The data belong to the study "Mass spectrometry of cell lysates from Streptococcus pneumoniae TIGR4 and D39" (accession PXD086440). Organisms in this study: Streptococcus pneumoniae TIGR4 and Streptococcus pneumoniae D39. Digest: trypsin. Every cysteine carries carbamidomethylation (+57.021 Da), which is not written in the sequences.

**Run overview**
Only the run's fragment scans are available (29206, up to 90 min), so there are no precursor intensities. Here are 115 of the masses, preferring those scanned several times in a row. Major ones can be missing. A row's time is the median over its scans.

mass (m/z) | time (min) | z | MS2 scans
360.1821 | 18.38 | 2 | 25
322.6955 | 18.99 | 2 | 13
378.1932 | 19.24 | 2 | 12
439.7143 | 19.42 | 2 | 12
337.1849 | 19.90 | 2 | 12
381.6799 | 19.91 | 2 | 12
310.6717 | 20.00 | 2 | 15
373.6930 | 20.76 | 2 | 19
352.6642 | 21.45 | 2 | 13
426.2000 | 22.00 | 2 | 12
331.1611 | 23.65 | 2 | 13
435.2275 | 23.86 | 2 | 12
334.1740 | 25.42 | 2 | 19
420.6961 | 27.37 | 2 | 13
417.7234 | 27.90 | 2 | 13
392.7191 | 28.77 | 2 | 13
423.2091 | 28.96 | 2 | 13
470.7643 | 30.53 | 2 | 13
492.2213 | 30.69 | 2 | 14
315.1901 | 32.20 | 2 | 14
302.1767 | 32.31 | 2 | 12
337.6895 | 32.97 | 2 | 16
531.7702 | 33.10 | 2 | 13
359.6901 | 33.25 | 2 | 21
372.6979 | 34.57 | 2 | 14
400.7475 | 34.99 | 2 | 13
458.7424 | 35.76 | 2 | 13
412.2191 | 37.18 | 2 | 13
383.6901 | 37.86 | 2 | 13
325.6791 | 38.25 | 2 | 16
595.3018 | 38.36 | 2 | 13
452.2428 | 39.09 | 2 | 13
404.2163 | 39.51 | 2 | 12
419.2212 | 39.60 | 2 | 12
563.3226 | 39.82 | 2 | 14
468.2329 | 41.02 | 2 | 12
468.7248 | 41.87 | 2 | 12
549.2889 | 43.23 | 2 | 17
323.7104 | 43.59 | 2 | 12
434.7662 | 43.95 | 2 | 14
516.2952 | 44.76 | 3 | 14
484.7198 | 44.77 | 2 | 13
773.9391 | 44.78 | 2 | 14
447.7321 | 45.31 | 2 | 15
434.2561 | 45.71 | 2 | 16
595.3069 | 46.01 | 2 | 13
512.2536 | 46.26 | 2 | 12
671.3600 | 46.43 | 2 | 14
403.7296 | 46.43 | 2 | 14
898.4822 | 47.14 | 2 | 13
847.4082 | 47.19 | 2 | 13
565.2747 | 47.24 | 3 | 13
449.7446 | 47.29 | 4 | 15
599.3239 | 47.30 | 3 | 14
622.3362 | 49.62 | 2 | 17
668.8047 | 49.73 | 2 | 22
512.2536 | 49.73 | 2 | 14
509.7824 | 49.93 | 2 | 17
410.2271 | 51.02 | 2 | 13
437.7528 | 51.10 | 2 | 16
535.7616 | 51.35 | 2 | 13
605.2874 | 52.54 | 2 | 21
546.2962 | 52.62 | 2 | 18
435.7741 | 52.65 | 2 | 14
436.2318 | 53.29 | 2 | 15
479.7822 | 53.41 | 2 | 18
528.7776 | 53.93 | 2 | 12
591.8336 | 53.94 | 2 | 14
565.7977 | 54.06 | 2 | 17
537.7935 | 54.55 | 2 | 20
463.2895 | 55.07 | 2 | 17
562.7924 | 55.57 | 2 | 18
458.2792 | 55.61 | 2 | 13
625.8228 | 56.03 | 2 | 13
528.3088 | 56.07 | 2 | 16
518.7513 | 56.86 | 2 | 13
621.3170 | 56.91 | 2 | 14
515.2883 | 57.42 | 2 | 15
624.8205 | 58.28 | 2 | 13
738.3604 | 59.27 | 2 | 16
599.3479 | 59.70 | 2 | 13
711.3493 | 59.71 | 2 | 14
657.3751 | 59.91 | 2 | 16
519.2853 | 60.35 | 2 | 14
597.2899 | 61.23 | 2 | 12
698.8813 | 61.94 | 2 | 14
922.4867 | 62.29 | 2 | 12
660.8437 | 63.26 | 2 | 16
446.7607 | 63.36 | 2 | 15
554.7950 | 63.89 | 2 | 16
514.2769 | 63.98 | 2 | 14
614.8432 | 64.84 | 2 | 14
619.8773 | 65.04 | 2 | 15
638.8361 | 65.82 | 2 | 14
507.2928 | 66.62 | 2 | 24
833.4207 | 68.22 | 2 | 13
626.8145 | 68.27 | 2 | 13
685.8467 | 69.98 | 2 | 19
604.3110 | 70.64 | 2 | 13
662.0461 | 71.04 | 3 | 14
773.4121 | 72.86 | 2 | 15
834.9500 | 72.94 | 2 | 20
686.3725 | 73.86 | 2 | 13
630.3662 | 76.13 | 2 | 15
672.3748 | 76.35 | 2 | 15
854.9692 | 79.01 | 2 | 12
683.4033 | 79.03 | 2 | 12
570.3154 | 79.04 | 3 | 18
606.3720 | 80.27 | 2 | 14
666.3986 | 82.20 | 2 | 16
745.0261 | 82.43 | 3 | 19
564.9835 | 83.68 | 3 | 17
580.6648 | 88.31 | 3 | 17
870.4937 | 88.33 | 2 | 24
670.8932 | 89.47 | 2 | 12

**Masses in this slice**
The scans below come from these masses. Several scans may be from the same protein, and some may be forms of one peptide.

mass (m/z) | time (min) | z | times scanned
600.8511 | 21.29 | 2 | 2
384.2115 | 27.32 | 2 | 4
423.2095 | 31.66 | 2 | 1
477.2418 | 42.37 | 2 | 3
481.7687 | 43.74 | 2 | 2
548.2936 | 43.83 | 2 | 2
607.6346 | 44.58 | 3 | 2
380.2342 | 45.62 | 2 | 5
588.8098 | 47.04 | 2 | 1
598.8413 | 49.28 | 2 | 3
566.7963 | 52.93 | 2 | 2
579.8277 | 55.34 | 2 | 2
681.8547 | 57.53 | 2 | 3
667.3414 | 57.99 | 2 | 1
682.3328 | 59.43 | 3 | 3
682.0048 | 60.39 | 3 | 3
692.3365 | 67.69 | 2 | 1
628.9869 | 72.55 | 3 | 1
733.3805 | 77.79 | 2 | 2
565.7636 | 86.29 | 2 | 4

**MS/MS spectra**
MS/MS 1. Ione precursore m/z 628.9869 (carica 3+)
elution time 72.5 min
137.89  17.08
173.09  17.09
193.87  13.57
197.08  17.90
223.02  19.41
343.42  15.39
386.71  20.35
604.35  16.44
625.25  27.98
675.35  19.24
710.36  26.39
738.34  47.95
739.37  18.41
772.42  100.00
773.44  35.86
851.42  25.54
Fragment ions:
604.35,y5
625.25,b6
738.34,b7
772.42,y7
851.42,b8
Peptide call: HVESDGLIFDPAQITSR
Conf.: 90%
Source protein: Pneumococcal histidine triad protein D (SAMEA2783718_02250, A0AAJ5P6V7)

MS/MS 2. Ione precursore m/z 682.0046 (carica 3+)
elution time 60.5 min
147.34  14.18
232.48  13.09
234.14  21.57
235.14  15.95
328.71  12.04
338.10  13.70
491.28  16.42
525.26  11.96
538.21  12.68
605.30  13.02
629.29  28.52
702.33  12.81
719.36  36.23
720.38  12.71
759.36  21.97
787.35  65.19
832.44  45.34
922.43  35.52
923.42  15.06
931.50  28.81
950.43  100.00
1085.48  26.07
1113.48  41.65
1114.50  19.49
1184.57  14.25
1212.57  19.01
Fragment ions:
234.14,y2
491.28,y5
629.29,b5
702.33,y7-NH3
719.36,y7
759.36,a7
787.35,b7
832.44,y8
922.43,a8
931.50,y9
950.43,b8
1085.48,a9
1113.48,b9
1212.57,b10
Peptide call: VREEDSAYYVLNNGSISK
Conf.: 90%
Source protein: Arginine repressor (argR, A0A0H2ZPQ5)

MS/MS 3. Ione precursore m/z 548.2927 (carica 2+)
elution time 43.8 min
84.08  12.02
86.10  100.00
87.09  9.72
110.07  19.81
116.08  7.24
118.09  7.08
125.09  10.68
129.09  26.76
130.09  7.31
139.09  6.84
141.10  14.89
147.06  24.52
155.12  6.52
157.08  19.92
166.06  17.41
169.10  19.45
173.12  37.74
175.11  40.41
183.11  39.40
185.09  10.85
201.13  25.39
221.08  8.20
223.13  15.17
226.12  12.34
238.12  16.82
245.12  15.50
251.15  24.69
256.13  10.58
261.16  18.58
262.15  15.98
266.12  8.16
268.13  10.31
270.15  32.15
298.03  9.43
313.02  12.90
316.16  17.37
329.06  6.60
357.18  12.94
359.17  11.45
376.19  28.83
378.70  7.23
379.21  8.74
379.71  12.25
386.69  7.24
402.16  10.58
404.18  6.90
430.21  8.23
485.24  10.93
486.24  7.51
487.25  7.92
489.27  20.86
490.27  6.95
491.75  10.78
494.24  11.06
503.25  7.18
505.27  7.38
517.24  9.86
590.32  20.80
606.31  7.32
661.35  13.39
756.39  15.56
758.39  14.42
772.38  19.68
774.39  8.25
Fragment ions:
84.08,immonium K-NH3
86.10,immonium L/I
110.07,immonium H
130.09,y1-NH3
251.15,b2
261.16,y2
357.18,int QDL
379.21,b3
489.27,y4
491.75,y8^2
494.24,b4
Peptide call: IHQDLLDNK
Conf.: 98%
Source protein: Pneumococcal histidine triad protein D (SAMEA2783718_02250, A0AAJ5P6V7)

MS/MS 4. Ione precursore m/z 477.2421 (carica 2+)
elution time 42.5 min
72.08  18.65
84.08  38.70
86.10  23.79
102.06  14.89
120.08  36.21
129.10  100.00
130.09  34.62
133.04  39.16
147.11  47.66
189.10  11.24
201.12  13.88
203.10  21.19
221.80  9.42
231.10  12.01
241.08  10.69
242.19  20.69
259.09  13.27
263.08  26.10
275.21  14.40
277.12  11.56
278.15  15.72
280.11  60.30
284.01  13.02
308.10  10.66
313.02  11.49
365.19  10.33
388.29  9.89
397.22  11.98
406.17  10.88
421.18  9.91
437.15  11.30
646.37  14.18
Fragment ions:
84.08,immonium K-NH3
86.10,immonium L/I
102.06,immonium E
120.08,immonium F
129.10,y1-H2O
130.09,y1-NH3
133.04,a1
147.11,y1
275.21,y2
280.11,a2
308.10,b2
388.29,y3
397.22,y6^2
437.15,b3
646.37,y5
Peptide call: CFEELKK
Conf.: 98%
Source protein: Arginine repressor (argR, A0A0H2ZPQ5)

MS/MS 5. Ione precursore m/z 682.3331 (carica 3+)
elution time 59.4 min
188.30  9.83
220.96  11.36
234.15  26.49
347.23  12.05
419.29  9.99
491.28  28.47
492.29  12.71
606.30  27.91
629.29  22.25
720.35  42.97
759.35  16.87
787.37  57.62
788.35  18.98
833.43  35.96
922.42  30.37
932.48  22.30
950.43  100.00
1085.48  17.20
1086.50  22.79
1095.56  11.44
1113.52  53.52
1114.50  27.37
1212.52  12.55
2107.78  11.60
Compared with scan 2, this peptide measures about 0.99 Da heavier. Recurring here: scan 2's b5, b8, y2 and y5. Shifted by that mass: scan 2's y7 to 720.35, y8 to 833.43.
Fragment ions:
234.15,y2
347.23,y3
491.28,y5
606.30,y6
629.29,b5
720.35,y7
787.37,b7
833.43,y8
922.42,a8
950.43,b8
1095.56,y10
Peptide call: VREEDSAYYVLNN[Deamidated]GSISK
Conf.: 98%
Source protein: Arginine repressor (argR, A0A0H2ZPQ5)

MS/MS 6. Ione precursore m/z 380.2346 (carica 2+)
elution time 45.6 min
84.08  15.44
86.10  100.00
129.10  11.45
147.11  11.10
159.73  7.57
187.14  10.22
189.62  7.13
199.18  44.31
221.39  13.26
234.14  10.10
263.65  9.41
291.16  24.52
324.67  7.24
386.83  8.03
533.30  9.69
Fragment ions:
84.08,immonium K-NH3
86.10,immonium L/I
129.10,y1-H2O
147.11,y1
199.18,a2
234.14,y2
291.16,y3
533.30,y5
Peptide call: LIEIGSK
Conf.: 98%
Source protein: Zinc metalloprotease ZmpB (zmpB, Q9L7Q2)

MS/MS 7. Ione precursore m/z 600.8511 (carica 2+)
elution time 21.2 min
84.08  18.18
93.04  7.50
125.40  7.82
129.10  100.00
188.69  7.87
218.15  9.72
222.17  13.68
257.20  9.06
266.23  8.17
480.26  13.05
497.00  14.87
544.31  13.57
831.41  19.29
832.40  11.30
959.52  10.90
Fragment ions:
84.08,immonium K-NH3
129.10,y1-H2O
218.15,y2
480.26,y8^2
959.52,y8
Peptide call: KILEREDVAK
Conf.: 60%
Source protein: a variant or close relative of Zinc metalloprotease ZmpB (zmpB, Q9L7Q2), if the peptide is right

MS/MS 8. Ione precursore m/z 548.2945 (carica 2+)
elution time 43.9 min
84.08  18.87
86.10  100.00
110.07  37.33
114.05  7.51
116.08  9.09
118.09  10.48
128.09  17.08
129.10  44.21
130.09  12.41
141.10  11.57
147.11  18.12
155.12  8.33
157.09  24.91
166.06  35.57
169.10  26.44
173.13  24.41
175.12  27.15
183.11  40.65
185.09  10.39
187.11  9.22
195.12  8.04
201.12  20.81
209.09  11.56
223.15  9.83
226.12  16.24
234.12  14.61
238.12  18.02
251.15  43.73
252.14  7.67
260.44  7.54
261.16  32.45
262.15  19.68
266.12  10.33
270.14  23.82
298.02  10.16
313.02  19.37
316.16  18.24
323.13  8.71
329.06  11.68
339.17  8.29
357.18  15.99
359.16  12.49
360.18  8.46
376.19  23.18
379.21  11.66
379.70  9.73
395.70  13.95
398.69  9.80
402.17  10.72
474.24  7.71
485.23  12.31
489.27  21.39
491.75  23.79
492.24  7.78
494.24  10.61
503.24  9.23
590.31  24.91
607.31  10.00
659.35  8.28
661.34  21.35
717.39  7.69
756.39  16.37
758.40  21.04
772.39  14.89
The same precursor as scan 3 and at about the same time. The peaks in common include scan 3's b2, b3, b4, y2, y4 and y8^2.
Fragment ions:
84.08,immonium K-NH3
86.10,immonium L/I
110.07,immonium H
130.09,y1-NH3
147.11,y1
223.15,a2
251.15,b2
261.16,y2
357.18,int QDL
376.19,y3
379.21,b3
489.27,y4
491.75,y8^2
494.24,b4
607.31,b5
Peptide call: IHQDLLDNK
Conf.: 99%
Source protein: Pneumococcal histidine triad protein D (SAMEA2783718_02250, A0AAJ5P6V7)

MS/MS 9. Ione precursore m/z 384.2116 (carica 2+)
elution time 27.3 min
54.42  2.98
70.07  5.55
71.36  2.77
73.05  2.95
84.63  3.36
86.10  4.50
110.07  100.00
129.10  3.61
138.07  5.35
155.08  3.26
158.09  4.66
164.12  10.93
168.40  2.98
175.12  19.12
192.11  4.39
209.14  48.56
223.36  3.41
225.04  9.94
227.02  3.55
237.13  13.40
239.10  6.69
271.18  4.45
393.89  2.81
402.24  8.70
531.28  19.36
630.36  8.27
Fragment ions: no assignments
Peptide call: not identified

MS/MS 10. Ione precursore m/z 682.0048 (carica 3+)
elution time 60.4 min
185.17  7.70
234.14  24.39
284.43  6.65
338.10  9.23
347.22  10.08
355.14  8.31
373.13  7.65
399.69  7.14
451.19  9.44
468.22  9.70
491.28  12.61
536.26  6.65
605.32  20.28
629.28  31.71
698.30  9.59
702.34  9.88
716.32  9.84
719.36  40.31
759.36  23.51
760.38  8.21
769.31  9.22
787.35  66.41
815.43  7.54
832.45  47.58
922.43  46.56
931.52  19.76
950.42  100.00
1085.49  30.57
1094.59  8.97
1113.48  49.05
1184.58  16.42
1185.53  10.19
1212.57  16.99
The same precursor as scan 2 and at about the same time. Recurring here: that scan's b8, b9, b10, y2, y5, y7, y8 and y9.
Fragment ions:
234.14,y2
347.22,y3
491.28,y5
605.32,y6
629.28,b5
698.30,b6-H2O
702.34,y7-NH3
716.32,b6
719.36,y7
759.36,a7
787.35,b7
815.43,y8-NH3
832.45,y8
922.43,a8
931.52,y9
950.42,b8
1085.49,a9
1094.59,y10
1113.48,b9
1212.57,b10
Peptide call: VREEDSAYYVLNNGSISK
Conf.: 99%
Source protein: Arginine repressor (argR, A0A0H2ZPQ5)

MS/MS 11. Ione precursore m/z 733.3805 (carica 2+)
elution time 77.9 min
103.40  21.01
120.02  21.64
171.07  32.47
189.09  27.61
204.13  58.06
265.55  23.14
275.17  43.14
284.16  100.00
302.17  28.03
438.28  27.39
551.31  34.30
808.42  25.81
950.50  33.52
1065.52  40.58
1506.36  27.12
Fragment ions:
171.07,b2-H2O
189.09,b2
204.13,y2
275.17,y3
284.16,b3-H2O
302.17,b3
551.31,y5
808.42,y7
950.50,y9
1065.52,y10
Peptide call: STIVDAAEQYLAGK
Conf.: 99%
Source protein: Prephenate dehydrogenase (tyrA, A0A0H2ZN90)

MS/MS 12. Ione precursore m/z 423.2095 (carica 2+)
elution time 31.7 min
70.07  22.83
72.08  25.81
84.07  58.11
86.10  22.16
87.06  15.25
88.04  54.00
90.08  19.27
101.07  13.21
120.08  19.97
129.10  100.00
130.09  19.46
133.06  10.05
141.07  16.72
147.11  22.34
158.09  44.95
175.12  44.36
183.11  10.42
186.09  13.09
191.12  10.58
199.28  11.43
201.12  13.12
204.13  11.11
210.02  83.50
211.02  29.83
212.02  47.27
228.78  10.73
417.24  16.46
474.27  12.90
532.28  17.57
Fragment ions:
86.10,immonium L/I
87.06,a1
88.04,immonium D
101.07,immonium Q
158.09,a2
175.12,y1
186.09,b2
417.24,y3
532.28,y4
Peptide call: NAQDLER
Conf.: 55%
Source protein: Prephenate dehydrogenase (tyrA, A0A0H2ZN90), if the peptide is right

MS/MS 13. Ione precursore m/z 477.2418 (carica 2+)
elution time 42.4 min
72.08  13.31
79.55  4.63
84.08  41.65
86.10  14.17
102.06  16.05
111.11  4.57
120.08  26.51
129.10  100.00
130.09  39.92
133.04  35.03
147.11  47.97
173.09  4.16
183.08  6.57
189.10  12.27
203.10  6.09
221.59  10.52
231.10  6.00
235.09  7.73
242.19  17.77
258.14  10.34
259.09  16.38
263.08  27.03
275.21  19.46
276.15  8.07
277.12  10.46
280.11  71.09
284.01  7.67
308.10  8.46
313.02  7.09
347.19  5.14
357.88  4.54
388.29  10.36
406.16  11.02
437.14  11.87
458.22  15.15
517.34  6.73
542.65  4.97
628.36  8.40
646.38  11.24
Same precursor as scan 4 and at about the same time. The peaks in common include that scan's b2, b3, y1, y2, y3 and y5.
Fragment ions:
86.10,immonium L/I
102.06,immonium E
120.08,immonium F
129.10,y1-H2O
130.09,y1-NH3
133.04,a1
147.11,y1
231.10,int EE-CO
242.19,int LK
259.09,int EE
275.21,y2
277.12,int FE
280.11,a2
308.10,b2
388.29,y3
406.16,int FEE
437.14,b3
517.34,y4
628.36,y5-H2O
646.38,y5
Peptide call: CFEELKK
Conf.: 99%
Source protein: Arginine repressor (argR, A0A0H2ZPQ5)

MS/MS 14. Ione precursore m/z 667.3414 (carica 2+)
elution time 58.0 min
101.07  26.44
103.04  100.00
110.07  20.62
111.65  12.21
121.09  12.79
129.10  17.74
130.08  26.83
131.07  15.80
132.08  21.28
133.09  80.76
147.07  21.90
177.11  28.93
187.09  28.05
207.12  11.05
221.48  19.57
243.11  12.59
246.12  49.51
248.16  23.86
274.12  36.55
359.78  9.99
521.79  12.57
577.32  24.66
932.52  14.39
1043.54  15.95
Fragment ions:
101.07,immonium Q
129.10,y1-H2O
246.12,a2
248.16,y2
274.12,b2
521.79,y9-H2O^2
577.32,y5
932.52,y8
1043.54,y9-NH3
Peptide call: SWQNLQTEVTK
Conf.: 90%
Source protein: Zinc metalloprotease ZmpB (zmpB, Q9L7Q2)

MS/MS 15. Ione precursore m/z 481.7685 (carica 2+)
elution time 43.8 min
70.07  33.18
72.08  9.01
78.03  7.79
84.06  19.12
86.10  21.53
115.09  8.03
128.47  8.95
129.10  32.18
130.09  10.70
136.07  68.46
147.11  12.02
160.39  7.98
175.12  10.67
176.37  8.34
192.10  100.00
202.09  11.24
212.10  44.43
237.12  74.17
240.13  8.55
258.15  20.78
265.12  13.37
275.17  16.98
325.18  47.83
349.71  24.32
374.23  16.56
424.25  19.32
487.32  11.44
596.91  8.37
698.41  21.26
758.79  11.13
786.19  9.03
Fragment ions:
70.07,immonium P
72.08,immonium V
86.10,immonium L/I
129.10,y1-H2O
130.09,y1-NH3
136.07,immonium Y
147.11,y1
212.10,int PN
237.12,a2
258.15,y2-NH3
265.12,b2
275.17,y2
325.18,int PNI
349.71,y6^2
374.23,y3
424.25,int PNIV
487.32,y4
698.41,y6
Peptide call: YTPNIVQK
Conf.: 99%
Source protein: Zinc metalloprotease ZmpB (zmpB, Q9L7Q2)

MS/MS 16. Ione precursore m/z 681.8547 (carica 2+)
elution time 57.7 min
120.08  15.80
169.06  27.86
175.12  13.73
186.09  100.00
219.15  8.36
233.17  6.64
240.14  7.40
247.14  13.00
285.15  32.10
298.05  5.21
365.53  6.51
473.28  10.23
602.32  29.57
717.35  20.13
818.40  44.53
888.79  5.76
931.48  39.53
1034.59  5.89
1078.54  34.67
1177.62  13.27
Fragment ions:
120.08,immonium F
169.06,b2-NH3
175.12,y1
186.09,b2
219.15,int VF-CO
247.14,int VF
285.15,b3
473.28,y4
602.32,y5
717.35,y6
818.40,y7
931.48,y8
1078.54,y9
1177.62,y10
Peptide call: GQVFLTDEQVAR
Conf.: 99%
Source protein: a variant or close relative of tRNA-binding domain-containing protein (SPD_1713, A0A0H2ZLZ0)

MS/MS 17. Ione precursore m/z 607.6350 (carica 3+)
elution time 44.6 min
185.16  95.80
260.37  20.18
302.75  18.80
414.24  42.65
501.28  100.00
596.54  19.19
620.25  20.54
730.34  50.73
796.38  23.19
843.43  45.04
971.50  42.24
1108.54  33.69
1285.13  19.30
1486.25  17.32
Fragment ions:
185.16,a2
414.24,y4
501.28,y5
730.34,y7
843.43,y8
971.50,y9
1108.54,y10
Peptide call: LVQNEEHQLNDSPAAR
Conf.: 90%
Source protein: Zinc metalloprotease ZmpB (zmpB, Q9L7Q2)

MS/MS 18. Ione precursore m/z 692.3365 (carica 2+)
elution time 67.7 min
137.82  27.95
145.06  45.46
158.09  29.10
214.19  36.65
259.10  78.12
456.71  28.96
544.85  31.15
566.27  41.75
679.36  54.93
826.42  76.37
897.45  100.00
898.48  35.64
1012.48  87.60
Fragment ions:
145.06,b2
158.09,y1-NH3
259.10,b3
566.27,y4
679.36,y5
826.42,y6
897.45,y7
1012.48,y8
Peptide call: SGNLDAFLNYNR
Conf.: 99%
Source protein: Zinc metalloprotease ZmpB (zmpB, Q9L7Q2)

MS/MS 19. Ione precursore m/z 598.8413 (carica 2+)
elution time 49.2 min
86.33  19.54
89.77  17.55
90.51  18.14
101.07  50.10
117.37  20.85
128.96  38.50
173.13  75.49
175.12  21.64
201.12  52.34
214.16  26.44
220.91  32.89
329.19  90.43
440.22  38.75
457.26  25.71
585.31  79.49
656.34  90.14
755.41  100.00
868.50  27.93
Fragment ions:
101.07,immonium Q
173.13,a2
175.12,y1
201.12,b2
329.19,b3
440.22,y4-NH3
457.26,y4
585.31,y6
656.34,y7
755.41,y8
868.50,y9
Peptide call: TVQIVAGAPNAR
Conf.: 99%
Source protein: a variant or close relative of tRNA-binding domain-containing protein (SPD_1713, A0A0H2ZLZ0)

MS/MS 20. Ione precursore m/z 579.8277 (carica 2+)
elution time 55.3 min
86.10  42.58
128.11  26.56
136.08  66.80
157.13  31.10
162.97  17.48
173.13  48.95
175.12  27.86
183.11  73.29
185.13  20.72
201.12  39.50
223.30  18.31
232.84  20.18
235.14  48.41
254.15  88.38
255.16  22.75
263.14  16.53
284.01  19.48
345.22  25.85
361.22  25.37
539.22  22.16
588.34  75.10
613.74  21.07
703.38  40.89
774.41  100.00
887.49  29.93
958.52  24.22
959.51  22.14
Fragment ions:
86.10,immonium L/I
157.13,int AI-CO
173.13,a2
175.12,y1
183.11,b2-H2O
185.13,int AI
201.12,b2
254.15,b3-H2O
361.22,y3
588.34,y5
703.38,y6
774.41,y7
887.49,y8
958.52,y9
Peptide call: VTAIADNLVSR
Conf.: 99%
Source protein: Zinc metalloprotease ZmpB (zmpB, Q9L7Q2)

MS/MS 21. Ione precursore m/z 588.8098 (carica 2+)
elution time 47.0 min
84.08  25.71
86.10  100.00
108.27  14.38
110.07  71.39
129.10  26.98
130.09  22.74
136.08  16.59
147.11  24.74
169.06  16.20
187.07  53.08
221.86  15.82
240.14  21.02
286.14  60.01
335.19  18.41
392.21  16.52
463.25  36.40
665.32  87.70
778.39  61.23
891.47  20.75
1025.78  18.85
Fragment ions:
84.08,immonium K-NH3
86.10,immonium L/I
129.10,y1-H2O
130.09,y1-NH3
147.11,y1
169.06,b2-H2O
187.07,b2
286.14,b3
335.19,y3
392.21,y4
463.25,y5
665.32,y7
778.39,y8
891.47,y9
Peptide call: EGVIISDAGSTK
Conf.: 99%
Source protein: Prephenate dehydrogenase (tyrA, A0A0H2ZN90)

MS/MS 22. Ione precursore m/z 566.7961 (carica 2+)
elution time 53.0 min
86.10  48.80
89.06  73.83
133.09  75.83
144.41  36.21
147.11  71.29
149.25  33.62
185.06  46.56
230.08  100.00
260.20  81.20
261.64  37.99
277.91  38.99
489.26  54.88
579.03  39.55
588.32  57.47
Fragment ions:
86.10,immonium L/I
147.11,y1
230.08,b2
260.20,y2
489.26,y4
Peptide call: DNTTLVNDIK
Conf.: 90%
Source protein: Zinc metalloprotease ZmpB (zmpB, Q9L7Q2)

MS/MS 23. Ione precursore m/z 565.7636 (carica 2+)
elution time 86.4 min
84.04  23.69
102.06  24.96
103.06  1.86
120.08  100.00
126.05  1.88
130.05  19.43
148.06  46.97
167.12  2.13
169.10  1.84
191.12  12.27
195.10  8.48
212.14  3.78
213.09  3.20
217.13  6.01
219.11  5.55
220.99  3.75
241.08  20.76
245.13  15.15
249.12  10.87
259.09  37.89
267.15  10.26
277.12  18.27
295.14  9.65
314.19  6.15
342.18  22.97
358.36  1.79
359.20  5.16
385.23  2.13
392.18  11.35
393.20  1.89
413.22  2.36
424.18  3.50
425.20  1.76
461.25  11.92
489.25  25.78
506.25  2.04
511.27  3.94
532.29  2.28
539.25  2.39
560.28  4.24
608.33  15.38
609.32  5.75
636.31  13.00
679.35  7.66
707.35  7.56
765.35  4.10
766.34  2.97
Fragment ions:
84.04,immonium E-H2O
102.06,immonium E
120.08,immonium F
130.05,y1-H2O
148.06,y1
169.10,int AP
191.12,a2
217.13,int PF-CO
219.11,b2
245.13,int PF
249.12,int FE-CO
259.09,y2-H2O
267.15,int FF-CO
277.12,int FE
295.14,int FF
342.18,int PPF
413.22,b4
424.18,y3
489.25,int PPFF
532.29,a5
560.28,b5
636.31,int PPFFF
707.35,b6
Peptide call: FAPPFFFEE
Conf.: 60%
Source protein: Arginine repressor (argR, A0A0H2ZPQ5), if the peptide is right

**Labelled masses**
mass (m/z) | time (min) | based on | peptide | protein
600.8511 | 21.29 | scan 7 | KILEREDVAK (uncertain) | a variant or close relative of zmpB, if the peptide is right
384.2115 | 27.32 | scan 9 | unknown | -
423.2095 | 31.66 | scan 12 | NAQDLER (uncertain) | tyrA, if the peptide is right
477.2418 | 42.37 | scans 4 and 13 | CFEELKK | argR
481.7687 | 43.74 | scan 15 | YTPNIVQK | zmpB
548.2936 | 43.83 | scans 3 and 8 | IHQDLLDNK | Pneumococcal histidine triad protein D (A0AAJ5P6V7)
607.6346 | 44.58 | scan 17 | LVQNEEHQLNDSPAAR | zmpB
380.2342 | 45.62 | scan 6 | LIEIGSK | zmpB
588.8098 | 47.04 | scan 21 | EGVIISDAGSTK | tyrA
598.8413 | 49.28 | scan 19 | TVQIVAGAPNAR | a variant or close relative of tRNA-binding domain-containing protein (A0A0H2ZLZ0)
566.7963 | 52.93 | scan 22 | DNTTLVNDIK | zmpB
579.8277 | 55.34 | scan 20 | VTAIADNLVSR | zmpB
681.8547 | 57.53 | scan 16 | GQVFLTDEQVAR | a variant or close relative of tRNA-binding domain-containing protein (A0A0H2ZLZ0)
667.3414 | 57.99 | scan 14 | SWQNLQTEVTK | zmpB
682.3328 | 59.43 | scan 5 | VREEDSAYYVLNN[Deamidated]GSISK | argR
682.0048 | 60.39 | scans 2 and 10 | VREEDSAYYVLNNGSISK | argR
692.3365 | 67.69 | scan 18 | SGNLDAFLNYNR | zmpB
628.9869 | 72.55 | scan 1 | HVESDGLIFDPAQITSR | Pneumococcal histidine triad protein D (A0AAJ5P6V7)
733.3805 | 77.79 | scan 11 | STIVDAAEQYLAGK | tyrA
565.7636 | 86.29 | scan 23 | FAPPFFFEE (uncertain) | argR, if the peptide is right

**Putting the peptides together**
- Scans 1, 3 and 8: 2 peptides of Pneumococcal histidine triad protein D (SAMEA2783718_02250, A0AAJ5P6V7). These scans cover residues 289-305 and 456-464 of its 822 residues.
- Scans 2, 4, 5, 10 and 13: 2 peptides of Arginine repressor (argR, A0A0H2ZPQ5). These scans cover residues 54-71 and 141-147 of its 156 residues. Scan 23 may belong here too.
- Scans 6, 14, 15, 17, 18, 20 and 22: 7 peptides of Zinc metalloprotease ZmpB (zmpB, Q9L7Q2). These scans cover residues 505-515, 720-730, 1180-1197, 1248-1263, 1318-1324 and 1347-1358 of its 1906 residues. Scan 7 may belong here too.
- Scans 11 and 21: 2 peptides of Prephenate dehydrogenase (tyrA, A0A0H2ZN90). These scans cover residues 89-114 of its 367 residues. Scan 12 may belong here too.
- Scans 16 and 19: 2 peptides of tRNA-binding domain-containing protein (SPD_1713, A0A0H2ZLZ0) or of its close relatives.